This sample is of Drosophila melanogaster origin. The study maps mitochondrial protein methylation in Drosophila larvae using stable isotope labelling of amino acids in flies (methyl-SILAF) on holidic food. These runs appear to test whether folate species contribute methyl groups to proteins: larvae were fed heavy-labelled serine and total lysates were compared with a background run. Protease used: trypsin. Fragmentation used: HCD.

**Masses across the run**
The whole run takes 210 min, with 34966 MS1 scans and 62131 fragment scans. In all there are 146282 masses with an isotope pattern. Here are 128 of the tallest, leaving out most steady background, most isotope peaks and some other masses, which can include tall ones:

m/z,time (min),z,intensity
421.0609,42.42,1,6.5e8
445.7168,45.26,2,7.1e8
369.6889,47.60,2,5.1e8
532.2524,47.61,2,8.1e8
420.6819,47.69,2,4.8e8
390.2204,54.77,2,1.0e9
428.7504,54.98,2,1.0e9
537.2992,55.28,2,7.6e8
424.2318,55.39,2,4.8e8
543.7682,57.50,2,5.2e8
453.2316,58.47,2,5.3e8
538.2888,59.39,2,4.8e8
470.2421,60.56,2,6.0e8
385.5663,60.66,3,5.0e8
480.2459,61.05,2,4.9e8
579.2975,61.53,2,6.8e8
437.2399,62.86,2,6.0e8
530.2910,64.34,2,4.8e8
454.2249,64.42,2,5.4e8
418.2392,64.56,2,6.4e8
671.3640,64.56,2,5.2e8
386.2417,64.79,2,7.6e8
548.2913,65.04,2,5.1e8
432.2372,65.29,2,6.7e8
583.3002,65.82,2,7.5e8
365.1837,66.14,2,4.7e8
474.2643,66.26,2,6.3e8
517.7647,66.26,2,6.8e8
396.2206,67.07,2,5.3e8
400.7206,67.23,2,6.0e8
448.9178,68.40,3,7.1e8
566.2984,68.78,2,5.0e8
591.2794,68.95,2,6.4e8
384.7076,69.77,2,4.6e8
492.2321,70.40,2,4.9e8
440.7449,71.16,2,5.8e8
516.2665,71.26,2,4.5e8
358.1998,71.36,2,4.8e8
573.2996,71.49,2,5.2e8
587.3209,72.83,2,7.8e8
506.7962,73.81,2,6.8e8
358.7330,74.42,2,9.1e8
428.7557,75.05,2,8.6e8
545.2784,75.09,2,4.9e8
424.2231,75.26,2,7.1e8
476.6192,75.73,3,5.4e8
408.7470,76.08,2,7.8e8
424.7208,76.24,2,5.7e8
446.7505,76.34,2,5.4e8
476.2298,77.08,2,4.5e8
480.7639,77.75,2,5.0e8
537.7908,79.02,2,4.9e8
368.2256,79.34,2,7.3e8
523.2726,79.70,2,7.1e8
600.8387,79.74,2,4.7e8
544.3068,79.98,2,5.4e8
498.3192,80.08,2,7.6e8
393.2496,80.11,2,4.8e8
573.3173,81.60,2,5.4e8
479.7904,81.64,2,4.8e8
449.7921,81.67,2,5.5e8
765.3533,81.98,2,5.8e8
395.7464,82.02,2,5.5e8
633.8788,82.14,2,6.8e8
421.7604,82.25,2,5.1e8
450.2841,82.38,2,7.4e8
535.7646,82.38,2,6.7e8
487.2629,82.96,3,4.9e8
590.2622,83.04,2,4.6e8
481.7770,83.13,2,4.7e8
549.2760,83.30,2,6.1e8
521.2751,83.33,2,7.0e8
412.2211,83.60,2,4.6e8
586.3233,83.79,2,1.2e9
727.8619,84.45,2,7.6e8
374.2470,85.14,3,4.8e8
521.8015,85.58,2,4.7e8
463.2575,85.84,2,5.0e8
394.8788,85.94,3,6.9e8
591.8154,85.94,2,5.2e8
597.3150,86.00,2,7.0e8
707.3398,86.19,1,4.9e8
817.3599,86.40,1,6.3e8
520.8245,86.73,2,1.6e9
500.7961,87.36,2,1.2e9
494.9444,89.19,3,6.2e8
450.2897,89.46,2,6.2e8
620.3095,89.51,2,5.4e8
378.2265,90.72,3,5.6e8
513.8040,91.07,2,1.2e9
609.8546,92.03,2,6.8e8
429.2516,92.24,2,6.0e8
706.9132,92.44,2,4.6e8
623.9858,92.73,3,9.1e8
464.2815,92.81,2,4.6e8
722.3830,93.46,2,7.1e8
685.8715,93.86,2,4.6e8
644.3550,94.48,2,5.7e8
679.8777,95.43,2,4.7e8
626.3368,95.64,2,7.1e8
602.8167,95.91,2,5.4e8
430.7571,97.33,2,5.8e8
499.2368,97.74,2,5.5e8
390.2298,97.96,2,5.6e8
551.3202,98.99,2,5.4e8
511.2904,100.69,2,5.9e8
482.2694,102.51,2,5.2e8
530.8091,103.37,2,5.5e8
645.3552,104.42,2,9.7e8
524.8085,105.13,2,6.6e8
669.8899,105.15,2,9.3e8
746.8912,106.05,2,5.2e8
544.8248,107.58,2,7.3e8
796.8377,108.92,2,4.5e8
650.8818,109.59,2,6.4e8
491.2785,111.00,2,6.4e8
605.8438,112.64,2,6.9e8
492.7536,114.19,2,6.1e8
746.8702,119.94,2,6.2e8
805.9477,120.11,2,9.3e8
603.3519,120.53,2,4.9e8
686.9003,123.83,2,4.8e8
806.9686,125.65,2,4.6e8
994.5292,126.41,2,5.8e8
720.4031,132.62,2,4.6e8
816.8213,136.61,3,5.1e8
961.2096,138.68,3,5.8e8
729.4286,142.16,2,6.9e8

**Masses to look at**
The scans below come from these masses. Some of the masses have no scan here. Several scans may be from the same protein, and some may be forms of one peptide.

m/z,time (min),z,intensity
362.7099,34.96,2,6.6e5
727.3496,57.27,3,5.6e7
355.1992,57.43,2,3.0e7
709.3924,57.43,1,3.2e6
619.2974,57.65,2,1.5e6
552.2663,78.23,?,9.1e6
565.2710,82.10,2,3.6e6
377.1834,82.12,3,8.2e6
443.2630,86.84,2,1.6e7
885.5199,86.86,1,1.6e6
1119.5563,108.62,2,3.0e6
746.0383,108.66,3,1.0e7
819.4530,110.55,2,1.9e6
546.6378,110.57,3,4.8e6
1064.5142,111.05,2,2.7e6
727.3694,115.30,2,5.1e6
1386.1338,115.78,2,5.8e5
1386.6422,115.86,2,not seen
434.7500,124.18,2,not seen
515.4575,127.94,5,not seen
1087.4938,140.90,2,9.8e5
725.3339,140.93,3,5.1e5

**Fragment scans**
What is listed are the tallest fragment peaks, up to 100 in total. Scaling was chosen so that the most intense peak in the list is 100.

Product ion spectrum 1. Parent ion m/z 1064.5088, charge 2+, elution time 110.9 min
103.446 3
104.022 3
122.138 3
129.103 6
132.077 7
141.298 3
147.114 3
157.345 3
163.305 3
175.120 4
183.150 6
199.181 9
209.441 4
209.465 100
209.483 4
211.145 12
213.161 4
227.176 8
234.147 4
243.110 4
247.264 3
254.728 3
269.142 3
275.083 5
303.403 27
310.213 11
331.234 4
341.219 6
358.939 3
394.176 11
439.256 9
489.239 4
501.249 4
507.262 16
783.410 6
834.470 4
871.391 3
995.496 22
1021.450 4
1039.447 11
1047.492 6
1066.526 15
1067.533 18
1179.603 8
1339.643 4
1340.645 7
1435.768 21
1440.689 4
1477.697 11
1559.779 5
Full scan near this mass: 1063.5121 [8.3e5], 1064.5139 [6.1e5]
Top candidate: LINC(+57.02)GQ(+0.98)TC(+57.02)IAPDYILC(+57.02)SK with an M+1 precursor
Est. probability: 55%
Could also be: LINC(+57.02)GQTC(+57.02)IAPDYILC(+57.02)SK with an M+2 precursor (35%)
Deamidation and a 13C precursor both add about 1 Da.
Source protein: Aldehyde dehydrogenase type III, isoform Q (Aldh-III, A0A0C4DHC8)
Fragment matches for the first candidate:
| m/z | ion |
|---|---|
| 129.103 | y1-H2O |
| 147.114 | y1 |
| 199.181 | a2 |
| 227.176 | b2 |
| 234.147 | y2 |
| 341.219 | b3 |
| 394.176 | y3 |
| 489.239 | int(PDYI) |
| 501.249 | b4 |
| 507.262 | y4 |
| 783.410 | y6 |
| 995.496 | y8 |
| 1066.526 | y9 |
| 1067.533 | y9 M+1 |
| 1179.603 | y10 |
| 1339.643 | y11 |
| 1340.645 | y11 M+1 |
| 1440.689 | y12 |

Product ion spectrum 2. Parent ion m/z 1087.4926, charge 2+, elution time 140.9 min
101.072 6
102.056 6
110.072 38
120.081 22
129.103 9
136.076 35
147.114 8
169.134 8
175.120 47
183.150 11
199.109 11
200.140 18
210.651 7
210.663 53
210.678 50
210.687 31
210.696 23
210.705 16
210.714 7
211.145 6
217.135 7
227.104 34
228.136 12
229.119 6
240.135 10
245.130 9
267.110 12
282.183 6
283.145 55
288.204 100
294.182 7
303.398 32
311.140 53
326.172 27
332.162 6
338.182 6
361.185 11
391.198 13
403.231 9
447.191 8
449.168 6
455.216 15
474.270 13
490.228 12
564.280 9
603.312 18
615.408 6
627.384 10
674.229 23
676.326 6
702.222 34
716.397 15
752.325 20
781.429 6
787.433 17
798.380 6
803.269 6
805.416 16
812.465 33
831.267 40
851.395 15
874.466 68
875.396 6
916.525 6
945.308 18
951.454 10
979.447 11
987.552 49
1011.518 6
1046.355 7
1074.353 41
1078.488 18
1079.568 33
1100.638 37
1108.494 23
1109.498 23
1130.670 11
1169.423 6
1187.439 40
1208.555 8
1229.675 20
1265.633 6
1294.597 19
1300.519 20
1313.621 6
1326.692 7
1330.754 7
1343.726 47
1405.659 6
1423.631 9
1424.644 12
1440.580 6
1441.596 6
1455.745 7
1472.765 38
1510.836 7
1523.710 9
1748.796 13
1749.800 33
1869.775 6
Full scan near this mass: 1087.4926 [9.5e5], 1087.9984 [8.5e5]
Top candidate: C(+39.99)YEEHENEIISALEADLR
Est. probability: 70%
Could also be: anything else (30%)
Source protein: Aldehyde dehydrogenase type III, isoform Q (Aldh-III, A0A0C4DHC8), if the peptide is right
Fragment matches:
| m/z | ion |
|---|---|
| 102.056 | imm E |
| 110.072 | imm H |
| 136.076 | imm Y |
| 175.120 | y1 |
| 229.119 | int(DL) |
| 267.110 | int(EH) |
| 288.204 | y2 |
| 403.231 | y3 |
| 474.270 | y4 |
| 603.312 | y5 |
| 674.229 | a5 |
| 702.222 | b5 |
| 716.397 | y6 |
| 787.433 | y7 |
| 803.269 | a6 |
| 805.416 | y14^2 |
| 831.267 | b6 |
| 874.466 | y8 |
| 945.308 | b7 |
| 987.552 | y9 |
| 1046.355 | a8 |
| 1074.353 | b8 |
| 1078.488 | p-H2O^2 |
| 1100.638 | y10 |
| 1169.423 | b9-H2O |
| 1187.439 | b9 |
| 1229.675 | y11 |
| 1300.519 | b10 |
| 1326.692 | y12-NH3 |
| 1343.726 | y12 |
| 1440.580 | b12-H2O |
| 1455.745 | y13-NH3 |
| 1472.765 | y13 |

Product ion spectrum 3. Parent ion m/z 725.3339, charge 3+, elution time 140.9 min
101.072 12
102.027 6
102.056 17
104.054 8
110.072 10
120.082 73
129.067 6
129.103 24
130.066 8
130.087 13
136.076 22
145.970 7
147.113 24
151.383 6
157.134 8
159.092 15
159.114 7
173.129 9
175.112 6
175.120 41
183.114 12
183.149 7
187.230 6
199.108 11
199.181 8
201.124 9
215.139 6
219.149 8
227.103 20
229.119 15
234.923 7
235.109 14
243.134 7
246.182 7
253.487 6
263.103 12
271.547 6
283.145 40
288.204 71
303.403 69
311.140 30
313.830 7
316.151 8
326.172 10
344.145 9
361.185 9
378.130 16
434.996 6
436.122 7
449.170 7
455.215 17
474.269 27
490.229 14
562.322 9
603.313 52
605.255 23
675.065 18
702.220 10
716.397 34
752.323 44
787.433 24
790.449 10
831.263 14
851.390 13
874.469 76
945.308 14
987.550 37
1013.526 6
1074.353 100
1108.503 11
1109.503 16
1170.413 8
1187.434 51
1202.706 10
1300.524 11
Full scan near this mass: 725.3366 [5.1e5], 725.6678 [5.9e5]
Top candidate: C(+39.99)YEEHENEIISALEADLR
Est. probability: 70%
Could also be: anything else (30%)
Source protein: Aldehyde dehydrogenase type III, isoform Q (Aldh-III, A0A0C4DHC8), if the peptide is right
Fragment matches:
| m/z | ion |
|---|---|
| 102.056 | imm E |
| 110.072 | imm H |
| 136.076 | imm Y |
| 173.129 | int(IS-CO) |
| 175.120 | y1 |
| 183.114 | int(IS-H2O) |
| 201.124 | int(IS) |
| 215.139 | int(EI-CO) |
| 229.119 | int(DL) |
| 243.134 | int(EI) |
| 288.204 | y2 |
| 436.122 | b3 |
| 474.269 | y4 |
| 603.313 | y5 |
| 702.220 | b5 |
| 716.397 | y6 |
| 787.433 | y7 |
| 831.263 | b6 |
| 874.469 | y8 |
| 945.308 | b7 |
| 987.550 | y9 |
| 1074.353 | b8 |
| 1170.413 | b9-NH3 |
| 1187.434 | b9 |
| 1300.524 | b10 |

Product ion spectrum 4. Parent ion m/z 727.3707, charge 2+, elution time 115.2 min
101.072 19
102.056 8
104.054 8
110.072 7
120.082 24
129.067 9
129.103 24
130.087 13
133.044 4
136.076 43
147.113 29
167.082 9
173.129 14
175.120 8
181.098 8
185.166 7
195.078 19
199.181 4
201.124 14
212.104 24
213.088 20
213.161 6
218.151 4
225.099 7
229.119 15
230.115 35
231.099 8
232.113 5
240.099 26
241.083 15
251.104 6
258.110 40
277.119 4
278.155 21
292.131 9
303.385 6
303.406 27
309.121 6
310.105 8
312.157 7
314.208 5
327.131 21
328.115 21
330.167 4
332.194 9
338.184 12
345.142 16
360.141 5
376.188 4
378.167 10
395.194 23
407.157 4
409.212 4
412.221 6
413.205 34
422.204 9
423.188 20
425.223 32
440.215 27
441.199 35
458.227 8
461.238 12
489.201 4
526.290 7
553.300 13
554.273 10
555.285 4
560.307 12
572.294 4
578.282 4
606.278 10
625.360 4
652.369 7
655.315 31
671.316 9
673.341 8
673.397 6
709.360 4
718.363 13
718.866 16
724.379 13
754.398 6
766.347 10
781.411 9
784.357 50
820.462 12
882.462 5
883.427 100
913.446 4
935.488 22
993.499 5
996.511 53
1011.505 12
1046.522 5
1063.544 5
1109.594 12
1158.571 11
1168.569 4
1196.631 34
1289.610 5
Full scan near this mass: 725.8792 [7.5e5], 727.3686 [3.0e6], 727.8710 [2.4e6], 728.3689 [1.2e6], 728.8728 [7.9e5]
Top candidate: QESLIVETEFMK
Est. probability: 99%
Source protein: Aldehyde dehydrogenase type III, isoform Q (Aldh-III, A0A0C4DHC8)
Fragment matches:
| m/z | ion |
|---|---|
| 101.072 | a1 |
| 102.056 | imm E |
| 104.054 | imm M |
| 120.082 | imm F |
| 129.103 | y1-H2O |
| 130.087 | y1-NH3 |
| 147.113 | y1 |
| 173.129 | int(SL-CO) |
| 185.166 | int(IV-CO) |
| 201.124 | int(SL) |
| 213.088 | int(ET-H2O) |
| 213.161 | int(IV) |
| 229.119 | int(VE) |
| 230.115 | a2 |
| 231.099 | int(ET) |
| 240.099 | b2-H2O |
| 241.083 | b2-NH3 |
| 258.110 | b2 |
| 277.119 | int(EF) |
| 278.155 | y2 |
| 312.157 | int(ESL-H2O) |
| 314.208 | int(SLI) |
| 327.131 | b3-H2O |
| 328.115 | b3-NH3 |
| 330.167 | int(ESL) |
| 345.142 | b3 |
| 360.141 | int(ETE) |
| 378.167 | int(TEF) |
| 425.223 | y3 |
| 440.215 | b4-H2O |
| 441.199 | b4-NH3 |
| 458.227 | b4 |
| 553.300 | b5-H2O |
| 652.369 | b6-H2O |
| 655.315 | y5 |
| 718.363 | p-H2O^2 |
| 718.866 | p-H2O^2 M+1 |
| 766.347 | y6-H2O |
| 781.411 | b7-H2O |
| 784.357 | y6 |
| 882.462 | b8-H2O |
| 883.427 | y7 |
| 996.511 | y8 |
| 1011.505 | b9-H2O |
| 1109.594 | y9 |
| 1158.571 | b10-H2O |
| 1196.631 | y10 |
| 1289.610 | b11-H2O |

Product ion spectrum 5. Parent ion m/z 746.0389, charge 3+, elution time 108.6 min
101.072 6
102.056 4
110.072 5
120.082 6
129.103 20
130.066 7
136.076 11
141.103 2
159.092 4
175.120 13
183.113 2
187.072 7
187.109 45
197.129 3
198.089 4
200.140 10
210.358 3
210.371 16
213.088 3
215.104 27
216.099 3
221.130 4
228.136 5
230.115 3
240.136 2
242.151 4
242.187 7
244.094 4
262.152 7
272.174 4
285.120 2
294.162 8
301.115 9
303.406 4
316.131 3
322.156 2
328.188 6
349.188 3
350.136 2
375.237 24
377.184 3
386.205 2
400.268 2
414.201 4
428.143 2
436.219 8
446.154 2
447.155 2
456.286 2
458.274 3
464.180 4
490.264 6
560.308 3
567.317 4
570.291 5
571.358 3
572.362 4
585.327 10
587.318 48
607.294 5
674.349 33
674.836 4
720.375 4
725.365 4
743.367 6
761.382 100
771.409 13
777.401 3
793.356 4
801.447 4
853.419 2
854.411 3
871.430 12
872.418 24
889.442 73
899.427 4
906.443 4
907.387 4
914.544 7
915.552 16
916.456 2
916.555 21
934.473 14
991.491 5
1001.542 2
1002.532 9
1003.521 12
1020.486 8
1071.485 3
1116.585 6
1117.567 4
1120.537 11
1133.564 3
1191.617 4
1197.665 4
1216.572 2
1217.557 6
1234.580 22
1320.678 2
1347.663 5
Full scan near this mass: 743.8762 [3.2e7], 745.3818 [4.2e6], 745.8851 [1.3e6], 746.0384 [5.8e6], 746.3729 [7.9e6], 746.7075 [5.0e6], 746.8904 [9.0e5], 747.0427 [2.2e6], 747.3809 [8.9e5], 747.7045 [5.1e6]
Top candidate: DVLKEWYGENIQSSPDLSR
Est. probability: 99%
Source protein: Aldehyde dehydrogenase type III, isoform Q (Aldh-III, A0A0C4DHC8)
Fragment matches:
| m/z | ion |
|---|---|
| 101.072 | imm Q |
| 102.056 | imm E |
| 136.076 | imm Y |
| 159.092 | imm W |
| 175.120 | y1 |
| 187.072 | int(GE) |
| 187.109 | a2 |
| 198.089 | int(QS-H2O) |
| 200.140 | int(NI-CO) |
| 213.088 | int(PD) |
| 215.104 | b2 |
| 216.099 | int(QS) |
| 228.136 | int(NI) |
| 242.151 | int(IQ) |
| 242.187 | int(LK) |
| 244.094 | int(EN) |
| 262.152 | y2 |
| 294.162 | y5^2 |
| 301.115 | int(GEN) |
| 316.131 | int(EW) |
| 328.188 | b3 |
| 350.136 | int(YGE) |
| 375.237 | y3 |
| 386.205 | b6^2 |
| 414.201 | int(GENI) |
| 436.219 | y8-H2O^2 |
| 456.286 | b4 |
| 464.180 | int(YGEN) |
| 490.264 | y4 |
| 567.317 | b5-H2O |
| 570.291 | y5-NH3 |
| 585.327 | b5 |
| 587.318 | y5 |
| 607.294 | int(KEWY) |
| 674.349 | y6 |
| 743.367 | y7-H2O |
| 761.382 | y7 |
| 771.409 | b6 |
| 871.430 | y8-H2O |
| 872.418 | y8-NH3 |
| 889.442 | y8 |
| 916.456 | b7-H2O |
| 934.473 | b7 |
| 991.491 | b8 |
| 1002.532 | y9 |
| 1120.537 | b9 |
| 1216.572 | b10-H2O |
| 1217.557 | b10-NH3 |
| 1234.580 | b10 |
| 1347.663 | b11 |

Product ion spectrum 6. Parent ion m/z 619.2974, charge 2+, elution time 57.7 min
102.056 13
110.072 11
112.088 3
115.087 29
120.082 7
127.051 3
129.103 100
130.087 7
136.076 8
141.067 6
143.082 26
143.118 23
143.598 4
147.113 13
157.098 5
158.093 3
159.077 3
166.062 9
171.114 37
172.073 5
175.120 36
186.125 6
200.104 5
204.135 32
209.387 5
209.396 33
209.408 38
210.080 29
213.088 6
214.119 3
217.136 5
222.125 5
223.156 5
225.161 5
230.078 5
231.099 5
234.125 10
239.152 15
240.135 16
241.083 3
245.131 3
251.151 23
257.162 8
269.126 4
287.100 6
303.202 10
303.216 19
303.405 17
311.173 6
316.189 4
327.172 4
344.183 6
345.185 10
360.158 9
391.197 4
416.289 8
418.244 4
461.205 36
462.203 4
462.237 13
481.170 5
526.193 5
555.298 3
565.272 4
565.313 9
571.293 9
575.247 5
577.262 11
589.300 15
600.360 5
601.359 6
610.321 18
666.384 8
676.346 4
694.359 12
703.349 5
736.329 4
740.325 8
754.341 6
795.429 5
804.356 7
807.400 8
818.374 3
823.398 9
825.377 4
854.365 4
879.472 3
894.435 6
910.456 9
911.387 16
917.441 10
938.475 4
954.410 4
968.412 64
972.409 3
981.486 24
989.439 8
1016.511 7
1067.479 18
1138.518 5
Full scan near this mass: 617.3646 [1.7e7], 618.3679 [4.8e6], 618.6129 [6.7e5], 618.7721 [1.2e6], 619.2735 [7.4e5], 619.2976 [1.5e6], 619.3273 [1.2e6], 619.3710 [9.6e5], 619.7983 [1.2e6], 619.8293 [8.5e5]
Top candidate: VAVGGNYDASER
Est. probability: 99%
Source protein: Aldehyde dehydrogenase type III, isoform Q (Aldh-III, A0A0C4DHC8)
Fragment matches:
| m/z | ion |
|---|---|
| 102.056 | imm E |
| 112.088 | imm R-NH3 |
| 136.076 | imm Y |
| 143.118 | a2 |
| 158.093 | y1-NH3 |
| 171.114 | b2 |
| 175.120 | y1 |
| 214.119 | int(VGG) |
| 391.197 | y3 |
| 462.237 | y4 |
| 577.262 | y5 |
| 740.325 | y6 |
| 854.365 | y7 |
| 911.387 | y8 |
| 968.412 | y9 |
| 1067.479 | y10 |
| 1138.518 | y11 |
Likely interfering peptide: QKADESYIVGK, 2+, precursor 619.33. Ions: y1 147.113, y2 204.135, b2 257.162, y3 303.202, y4 416.289, y6 666.384, y7 795.429, y8 910.456

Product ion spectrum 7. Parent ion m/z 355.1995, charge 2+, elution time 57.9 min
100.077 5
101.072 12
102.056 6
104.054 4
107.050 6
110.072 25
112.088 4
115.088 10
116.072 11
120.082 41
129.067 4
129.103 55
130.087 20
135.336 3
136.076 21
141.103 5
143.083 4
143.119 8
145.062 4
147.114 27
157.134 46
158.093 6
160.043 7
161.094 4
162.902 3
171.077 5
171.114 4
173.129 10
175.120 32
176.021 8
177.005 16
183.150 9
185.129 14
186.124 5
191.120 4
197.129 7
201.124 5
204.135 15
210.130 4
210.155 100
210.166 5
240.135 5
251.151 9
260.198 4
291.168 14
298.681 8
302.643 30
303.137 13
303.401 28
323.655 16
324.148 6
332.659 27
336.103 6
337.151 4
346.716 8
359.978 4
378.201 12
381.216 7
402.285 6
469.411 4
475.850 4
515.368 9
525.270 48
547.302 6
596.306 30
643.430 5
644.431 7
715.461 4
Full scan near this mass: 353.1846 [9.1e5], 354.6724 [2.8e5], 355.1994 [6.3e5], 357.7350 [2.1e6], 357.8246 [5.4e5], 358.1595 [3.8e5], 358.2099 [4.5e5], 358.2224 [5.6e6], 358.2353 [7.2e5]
Top candidate: LAFSSGK
Est. probability: 99%
Source protein: Aldehyde dehydrogenase type III, isoform Q (Aldh-III, A0A0C4DHC8)
Fragment matches:
| m/z | ion |
|---|---|
| 120.082 | imm F |
| 129.103 | y1-H2O |
| 130.087 | y1-NH3 |
| 147.114 | y1 |
| 157.134 | a2 |
| 185.129 | b2 |
| 186.124 | y2-H2O |
| 204.135 | y2 |
| 291.168 | y3 |
| 378.201 | y4 |
| 525.270 | y5 |
| 596.306 | y6 |

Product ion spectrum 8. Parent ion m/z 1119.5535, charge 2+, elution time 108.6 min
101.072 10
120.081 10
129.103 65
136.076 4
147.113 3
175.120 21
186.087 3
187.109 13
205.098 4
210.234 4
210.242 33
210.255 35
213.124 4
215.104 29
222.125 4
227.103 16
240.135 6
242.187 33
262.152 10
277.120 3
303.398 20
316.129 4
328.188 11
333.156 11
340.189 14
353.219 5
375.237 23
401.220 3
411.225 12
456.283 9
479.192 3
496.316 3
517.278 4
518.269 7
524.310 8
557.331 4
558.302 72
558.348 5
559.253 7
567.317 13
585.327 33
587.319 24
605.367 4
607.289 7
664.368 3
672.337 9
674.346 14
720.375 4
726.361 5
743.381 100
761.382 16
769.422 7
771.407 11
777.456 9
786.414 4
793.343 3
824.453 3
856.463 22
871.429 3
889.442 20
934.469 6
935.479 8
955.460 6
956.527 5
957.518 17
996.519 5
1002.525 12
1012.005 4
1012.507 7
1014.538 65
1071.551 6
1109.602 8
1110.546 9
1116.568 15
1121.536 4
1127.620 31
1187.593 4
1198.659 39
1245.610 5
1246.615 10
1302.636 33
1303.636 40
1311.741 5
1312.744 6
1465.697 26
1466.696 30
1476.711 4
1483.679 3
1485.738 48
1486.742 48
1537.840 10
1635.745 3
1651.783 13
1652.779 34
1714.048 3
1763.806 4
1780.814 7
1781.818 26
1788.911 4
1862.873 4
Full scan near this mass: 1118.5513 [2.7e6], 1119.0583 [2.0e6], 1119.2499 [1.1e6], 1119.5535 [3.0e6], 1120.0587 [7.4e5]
Top candidate: DVLKEWYGENIQSSPDLSR with an M+2 precursor
Est. probability: 80%
Could also be: DVLKEWYGEN(+0.98)IQSSPDLSR with an M+1 precursor (15%)
Deamidation and a 13C precursor both add about 1 Da.
Source protein: Aldehyde dehydrogenase type III, isoform Q (Aldh-III, A0A0C4DHC8)
Fragment matches for the first candidate:
| m/z | ion |
|---|---|
| 101.072 | imm Q |
| 136.076 | imm Y |
| 175.120 | y1 |
| 187.109 | a2 |
| 215.104 | b2 |
| 262.152 | y2 |
| 328.188 | b3 |
| 375.237 | y3 |
| 456.283 | b4 |
| 479.192 | int(EWY) |
| 557.331 | a5 |
| 567.317 | b5-H2O |
| 585.327 | b5 |
| 587.319 | y5 |
| 607.289 | int(KEWY) |
| 674.346 | y6 |
| 761.382 | y7 |
| 771.407 | b6 |
| 871.429 | y8-H2O |
| 889.442 | y8 |
| 934.469 | b7 |
| 935.479 | b7 M+1 |
| 1002.525 | y9 |
| 1116.568 | y10 |
| 1245.610 | y11 |
| 1246.615 | y11 M+1 |
| 1302.636 | y12 |
| 1303.636 | y12 M+1 |
| 1465.697 | y13 |
| 1466.696 | y13 M+1 |
| 1651.783 | y14 |
| 1652.779 | y14 M+1 |
| 1763.806 | y15-NH3 |
| 1780.814 | y15 |
| 1781.818 | y15 M+1 |

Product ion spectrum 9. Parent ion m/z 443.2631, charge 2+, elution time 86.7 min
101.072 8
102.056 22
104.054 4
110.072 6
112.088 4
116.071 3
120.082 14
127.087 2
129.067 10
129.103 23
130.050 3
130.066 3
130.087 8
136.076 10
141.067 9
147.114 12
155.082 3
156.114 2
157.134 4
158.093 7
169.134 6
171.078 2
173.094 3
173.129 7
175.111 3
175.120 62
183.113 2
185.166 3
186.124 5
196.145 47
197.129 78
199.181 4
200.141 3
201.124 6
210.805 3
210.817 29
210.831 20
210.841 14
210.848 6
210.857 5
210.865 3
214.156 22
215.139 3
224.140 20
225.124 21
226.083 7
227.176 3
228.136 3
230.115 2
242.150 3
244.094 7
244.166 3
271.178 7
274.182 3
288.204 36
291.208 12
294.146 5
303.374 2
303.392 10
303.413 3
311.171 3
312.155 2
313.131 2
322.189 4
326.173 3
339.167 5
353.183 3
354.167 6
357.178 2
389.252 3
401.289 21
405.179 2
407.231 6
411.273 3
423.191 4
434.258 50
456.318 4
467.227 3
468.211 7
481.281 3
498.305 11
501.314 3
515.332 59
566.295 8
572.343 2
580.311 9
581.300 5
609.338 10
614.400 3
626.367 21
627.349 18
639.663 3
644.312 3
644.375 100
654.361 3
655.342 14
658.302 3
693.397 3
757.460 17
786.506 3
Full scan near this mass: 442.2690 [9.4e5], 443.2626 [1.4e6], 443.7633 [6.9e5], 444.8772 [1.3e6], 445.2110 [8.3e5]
Top candidate: QLENLLR
Est. probability: 99%
Source protein: Aldehyde dehydrogenase type III, isoform Q (Aldh-III, A0A0C4DHC8)
Fragment matches:
| m/z | ion |
|---|---|
| 101.072 | a1 |
| 102.056 | imm E |
| 112.088 | imm R-NH3 |
| 158.093 | y1-NH3 |
| 175.120 | y1 |
| 199.181 | int(LL-CO) |
| 200.141 | int(NL-CO) |
| 214.156 | a2 |
| 224.140 | b2-H2O |
| 225.124 | b2-NH3 |
| 226.083 | int(EN-H2O) |
| 227.176 | int(LL) |
| 228.136 | int(NL) |
| 242.150 | b2 |
| 244.094 | int(EN) |
| 271.178 | y2-NH3 |
| 288.204 | y2 |
| 339.167 | int(LEN-H2O) |
| 353.183 | b3-H2O |
| 354.167 | b3-NH3 |
| 357.178 | int(LEN) |
| 401.289 | y3 |
| 434.258 | p-H2O^2 |
| 467.227 | b4-H2O |
| 468.211 | b4-NH3 |
| 498.305 | y4-NH3 |
| 515.332 | y4 |
| 580.311 | b5-H2O |
| 581.300 | b5-NH3 |
| 626.367 | y5-H2O |
| 627.349 | y5-NH3 |
| 644.375 | y5 |
| 693.397 | b6-H2O |
| 757.460 | y6 |

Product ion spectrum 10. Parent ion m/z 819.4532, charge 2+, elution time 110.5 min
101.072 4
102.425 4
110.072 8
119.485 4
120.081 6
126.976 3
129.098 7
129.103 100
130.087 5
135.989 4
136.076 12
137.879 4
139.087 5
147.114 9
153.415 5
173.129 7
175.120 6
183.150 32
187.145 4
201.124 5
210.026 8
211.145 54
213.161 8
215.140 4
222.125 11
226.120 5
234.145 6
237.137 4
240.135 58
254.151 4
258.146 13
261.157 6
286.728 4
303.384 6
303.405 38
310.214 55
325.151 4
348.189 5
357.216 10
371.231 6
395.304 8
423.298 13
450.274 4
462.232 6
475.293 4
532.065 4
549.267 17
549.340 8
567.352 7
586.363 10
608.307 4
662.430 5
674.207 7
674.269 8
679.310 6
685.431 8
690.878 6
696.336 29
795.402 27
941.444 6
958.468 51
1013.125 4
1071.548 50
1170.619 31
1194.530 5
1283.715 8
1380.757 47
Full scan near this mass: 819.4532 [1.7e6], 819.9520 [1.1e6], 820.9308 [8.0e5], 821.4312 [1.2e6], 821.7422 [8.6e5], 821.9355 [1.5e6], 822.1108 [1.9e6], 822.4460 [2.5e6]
Top candidate: EKPLVIYVFSNSNK
Est. probability: 99%
Source protein: Aldehyde dehydrogenase type III, isoform Q (Aldh-III, A0A0C4DHC8)
Fragment matches:
| m/z | ion |
|---|---|
| 120.081 | imm F |
| 129.103 | y1-H2O |
| 130.087 | y1-NH3 |
| 136.076 | imm Y |
| 147.114 | y1 |
| 183.150 | int(PL-CO) |
| 211.145 | int(PL) |
| 213.161 | int(LV) |
| 240.135 | b2-H2O |
| 258.146 | b2 |
| 261.157 | y2 |
| 310.214 | int(PLV) |
| 348.189 | y3 |
| 423.298 | int(PLVI) |
| 450.274 | b4-H2O |
| 462.232 | y4 |
| 475.293 | int(VIYV) |
| 549.267 | y5 |
| 549.340 | b5-H2O |
| 567.352 | b5 |
| 586.363 | int(PLVIY) |
| 662.430 | b6-H2O |
| 679.310 | y6-NH3 |
| 685.431 | int(PLVIYV) |
| 690.878 | y12^2 |
| 696.336 | y6 |
| 795.402 | y7 |
| 941.444 | y8-NH3 |
| 958.468 | y8 |
| 1071.548 | y9 |
| 1170.619 | y10 |
| 1283.715 | y11 |
| 1380.757 | y12 |

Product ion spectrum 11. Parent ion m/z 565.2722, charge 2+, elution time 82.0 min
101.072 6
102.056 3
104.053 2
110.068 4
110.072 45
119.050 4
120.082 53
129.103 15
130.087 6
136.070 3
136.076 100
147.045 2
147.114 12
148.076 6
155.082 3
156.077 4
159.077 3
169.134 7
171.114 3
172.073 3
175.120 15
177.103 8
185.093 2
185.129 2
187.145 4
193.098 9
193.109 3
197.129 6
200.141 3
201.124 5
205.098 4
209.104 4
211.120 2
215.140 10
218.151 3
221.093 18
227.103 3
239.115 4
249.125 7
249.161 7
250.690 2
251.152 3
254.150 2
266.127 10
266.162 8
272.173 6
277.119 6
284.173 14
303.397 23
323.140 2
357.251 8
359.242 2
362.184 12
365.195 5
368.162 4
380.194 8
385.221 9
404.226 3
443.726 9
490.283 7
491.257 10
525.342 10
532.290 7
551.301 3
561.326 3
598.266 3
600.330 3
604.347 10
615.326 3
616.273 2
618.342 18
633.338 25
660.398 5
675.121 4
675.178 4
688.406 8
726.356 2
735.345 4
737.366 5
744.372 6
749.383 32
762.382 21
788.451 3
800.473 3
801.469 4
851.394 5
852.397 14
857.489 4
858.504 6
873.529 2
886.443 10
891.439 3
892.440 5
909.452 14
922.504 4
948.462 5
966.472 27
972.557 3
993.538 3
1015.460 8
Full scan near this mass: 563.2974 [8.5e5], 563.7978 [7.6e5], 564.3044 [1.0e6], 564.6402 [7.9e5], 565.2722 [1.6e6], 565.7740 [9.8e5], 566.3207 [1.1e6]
Top candidate: YGFETFTHK
Est. probability: 99%
Source protein: Aldehyde dehydrogenase type III, isoform Q (Aldh-III, A0A0C4DHC8)
Fragment matches:
| m/z | ion |
|---|---|
| 102.056 | imm E |
| 110.072 | imm H |
| 120.082 | imm F |
| 129.103 | y1-H2O |
| 130.087 | y1-NH3 |
| 136.076 | imm Y |
| 147.114 | y1 |
| 177.103 | int(GF-CO) |
| 193.098 | a2 |
| 205.098 | int(GF) |
| 211.120 | int(TH-CO) |
| 221.093 | b2 |
| 239.115 | int(TH) |
| 249.125 | int(TF) |
| 266.162 | y2-H2O |
| 277.119 | int(FE) |
| 284.173 | y2 |
| 368.162 | b3 |
| 385.221 | y3 |
| 532.290 | y4 |
| 615.326 | y5-H2O |
| 633.338 | y5 |
| 744.372 | y6-H2O |
| 762.382 | y6 |
| 891.439 | y7-H2O |
| 909.452 | y7 |
| 948.462 | y8-H2O |
| 966.472 | y8 |

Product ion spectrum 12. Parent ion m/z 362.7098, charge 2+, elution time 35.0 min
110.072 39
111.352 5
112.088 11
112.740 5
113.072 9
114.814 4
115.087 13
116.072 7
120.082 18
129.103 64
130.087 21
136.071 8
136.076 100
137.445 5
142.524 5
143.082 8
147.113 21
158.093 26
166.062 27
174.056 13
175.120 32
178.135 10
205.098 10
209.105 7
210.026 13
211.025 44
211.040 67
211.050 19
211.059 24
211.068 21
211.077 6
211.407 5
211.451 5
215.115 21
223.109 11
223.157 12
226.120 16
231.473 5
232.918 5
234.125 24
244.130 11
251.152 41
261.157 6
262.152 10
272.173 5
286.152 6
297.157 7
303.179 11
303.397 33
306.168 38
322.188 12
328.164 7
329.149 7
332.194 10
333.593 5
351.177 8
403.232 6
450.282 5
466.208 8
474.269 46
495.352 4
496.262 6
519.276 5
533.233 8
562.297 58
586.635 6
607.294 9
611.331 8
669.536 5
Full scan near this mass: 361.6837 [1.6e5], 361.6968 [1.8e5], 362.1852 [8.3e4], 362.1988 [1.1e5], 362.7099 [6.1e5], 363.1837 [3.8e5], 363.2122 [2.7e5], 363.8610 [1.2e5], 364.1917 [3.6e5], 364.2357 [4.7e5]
Top candidate: IHAAANK
Est. probability: 99%
Source protein: Aldehyde dehydrogenase type III, isoform Q (Aldh-III, A0A0C4DHC8)
Fragment matches:
| m/z | ion |
|---|---|
| 110.072 | imm H |
| 129.103 | y1-H2O |
| 130.087 | y1-NH3 |
| 147.113 | y1 |
| 223.157 | a2 |
| 244.130 | y2-NH3 |
| 251.152 | b2 |
| 261.157 | y2 |
| 306.168 | y6^2 |
| 322.188 | b3 |
| 328.164 | int(AAAN) |
| 332.194 | y3 |
| 351.177 | int(HAAA) |
| 403.232 | y4 |
| 474.269 | y5 |
| 611.331 | y6 |

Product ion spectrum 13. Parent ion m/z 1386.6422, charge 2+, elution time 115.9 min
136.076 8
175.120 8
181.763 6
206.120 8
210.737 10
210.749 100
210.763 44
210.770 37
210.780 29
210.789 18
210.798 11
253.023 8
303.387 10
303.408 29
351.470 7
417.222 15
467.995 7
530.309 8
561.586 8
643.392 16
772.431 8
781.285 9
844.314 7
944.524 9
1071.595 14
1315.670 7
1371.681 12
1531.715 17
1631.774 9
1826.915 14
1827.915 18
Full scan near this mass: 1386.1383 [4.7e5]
Top candidate: YLDNDC(+57.02)YPVVC(+57.02)GGPSETAELLNQR with an M+2 precursor
Est. probability: 90%
Source protein: Aldehyde dehydrogenase type III, isoform Q (Aldh-III, A0A0C4DHC8)
Fragment matches:
| m/z | ion |
|---|---|
| 136.076 | imm Y |
| 175.120 | y1 |
| 417.222 | y3 |
| 530.309 | y4 |
| 643.392 | y5 |
| 772.431 | y6 |
| 781.285 | b6 |
| 944.524 | y8 |
| 1371.681 | y13 |
| 1531.715 | y14 |
| 1826.915 | y17 |
| 1827.915 | y17 M+1 |

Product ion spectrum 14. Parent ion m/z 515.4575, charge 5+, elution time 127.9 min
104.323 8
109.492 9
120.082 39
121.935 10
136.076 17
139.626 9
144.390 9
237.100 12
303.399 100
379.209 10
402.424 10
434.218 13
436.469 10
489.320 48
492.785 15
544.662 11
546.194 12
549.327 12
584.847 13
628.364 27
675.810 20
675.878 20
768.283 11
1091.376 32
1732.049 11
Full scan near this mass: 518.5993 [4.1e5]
Top candidate: C(+57.02)YEEHENEIISALEADLRRPK with an M+1 precursor
Est. probability: 90%
Source protein: Aldehyde dehydrogenase type III, isoform Q (Aldh-III, A0A0C4DHC8)
Fragment matches:
| m/z | ion |
|---|---|
| 136.076 | imm Y |
| 492.785 | y8^2 |
| 546.194 | b8^2 |
| 549.327 | y9^2 |
| 584.847 | y10^2 |
| 628.364 | y11^2 |
| 1091.376 | b8 |

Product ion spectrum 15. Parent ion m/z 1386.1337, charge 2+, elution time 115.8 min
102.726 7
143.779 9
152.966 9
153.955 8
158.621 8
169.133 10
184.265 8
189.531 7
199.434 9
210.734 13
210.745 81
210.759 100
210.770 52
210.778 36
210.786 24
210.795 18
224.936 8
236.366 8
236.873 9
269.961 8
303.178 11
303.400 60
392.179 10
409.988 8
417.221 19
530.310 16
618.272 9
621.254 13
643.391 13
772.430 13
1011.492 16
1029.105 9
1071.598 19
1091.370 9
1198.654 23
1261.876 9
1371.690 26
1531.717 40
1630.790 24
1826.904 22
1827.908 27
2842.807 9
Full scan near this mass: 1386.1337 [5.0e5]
Top candidate: YLDNDC(+57.02)YPVVC(+57.02)GGPSETAELLNQR with an M+1 precursor
Est. probability: 90%
Source protein: Aldehyde dehydrogenase type III, isoform Q (Aldh-III, A0A0C4DHC8)
Fragment matches:
| m/z | ion |
|---|---|
| 303.178 | y2 |
| 392.179 | b3 |
| 417.221 | y3 |
| 530.310 | y4 |
| 621.254 | b5 |
| 643.391 | y5 |
| 772.430 | y6 |
| 1371.690 | y13 |
| 1531.717 | y14 |
| 1630.790 | y15 |
| 1826.904 | y17 |
| 1827.908 | y17 M+1 |

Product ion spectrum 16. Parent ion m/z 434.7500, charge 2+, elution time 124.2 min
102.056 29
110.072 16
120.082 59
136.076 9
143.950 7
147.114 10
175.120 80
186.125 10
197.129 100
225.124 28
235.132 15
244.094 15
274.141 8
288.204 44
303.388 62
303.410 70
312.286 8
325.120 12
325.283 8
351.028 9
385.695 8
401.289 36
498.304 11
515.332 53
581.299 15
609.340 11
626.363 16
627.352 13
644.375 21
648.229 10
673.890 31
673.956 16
Relative to scan 9, this peptide measures about 17.03 Da lighter. The peaks in common include scan 9's y1, y2, y3, y4 and y5. Shifted by that mass: that scan's b2 to 225.124.
Top candidate: (-17.03)-QLENLLR
Est. probability: 99%
Source protein: Aldehyde dehydrogenase type III, isoform Q (Aldh-III, A0A0C4DHC8)
Fragment matches:
| m/z | ion |
|---|---|
| 102.056 | imm E |
| 175.120 | y1 |
| 197.129 | a2 |
| 225.124 | b2 |
| 244.094 | int(EN) |
| 288.204 | y2 |
| 401.289 | y3 |
| 498.304 | y4-NH3 |
| 515.332 | y4 |
| 581.299 | b5 |
| 626.363 | y5-H2O |
| 627.352 | y5-NH3 |
| 644.375 | y5 |

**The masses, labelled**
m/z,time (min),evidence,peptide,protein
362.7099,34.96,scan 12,IHAAANK,Aldh-III
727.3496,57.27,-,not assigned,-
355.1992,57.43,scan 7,LAFSSGK,Aldh-III
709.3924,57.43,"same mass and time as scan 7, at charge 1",LAFSSGK,Aldh-III
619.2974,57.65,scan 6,VAVGGNYDASER,Aldh-III
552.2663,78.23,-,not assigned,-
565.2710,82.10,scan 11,YGFETFTHK,Aldh-III
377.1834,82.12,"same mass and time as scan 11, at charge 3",YGFETFTHK,Aldh-III
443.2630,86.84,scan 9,QLENLLR,Aldh-III
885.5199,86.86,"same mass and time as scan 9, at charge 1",QLENLLR,Aldh-III
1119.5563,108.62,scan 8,DVLKEWYGENIQSSPDLSR with an M+2 precursor (uncertain),Aldh-III
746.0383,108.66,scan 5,DVLKEWYGENIQSSPDLSR,Aldh-III
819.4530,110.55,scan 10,EKPLVIYVFSNSNK,Aldh-III
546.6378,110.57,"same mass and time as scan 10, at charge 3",EKPLVIYVFSNSNK,Aldh-III
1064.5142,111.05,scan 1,LINC(+57.02)GQ(+0.98)TC(+57.02)IAPDYILC(+57.02)SK with an M+1 precursor (uncertain),Aldh-III
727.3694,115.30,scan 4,QESLIVETEFMK,Aldh-III
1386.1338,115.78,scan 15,YLDNDC(+57.02)YPVVC(+57.02)GGPSETAELLNQR with an M+1 precursor,Aldh-III
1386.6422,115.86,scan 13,YLDNDC(+57.02)YPVVC(+57.02)GGPSETAELLNQR with an M+2 precursor,Aldh-III
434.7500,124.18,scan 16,(-17.03)-QLENLLR,Aldh-III
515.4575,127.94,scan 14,C(+57.02)YEEHENEIISALEADLRRPK with an M+1 precursor,Aldh-III
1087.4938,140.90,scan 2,C(+39.99)YEEHENEIISALEADLR (uncertain),"Aldh-III, if the peptide is right"
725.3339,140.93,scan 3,C(+39.99)YEEHENEIISALEADLR (uncertain),"Aldh-III, if the peptide is right"

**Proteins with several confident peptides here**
- Scans 1, 4, 5, 6, 7, 8, 9, 10, 11, 12, 13, 14, 15 and 16: 11 peptides of Aldehyde dehydrogenase type III, isoform Q (Aldh-III, A0A0C4DHC8). These scans cover residues 79-85, 95-134, 223-246, 262-268, 303-320, 332-350, 369-380, 425-438 and 483-491 of its 564 residues. Scans 2 and 3 may belong here too.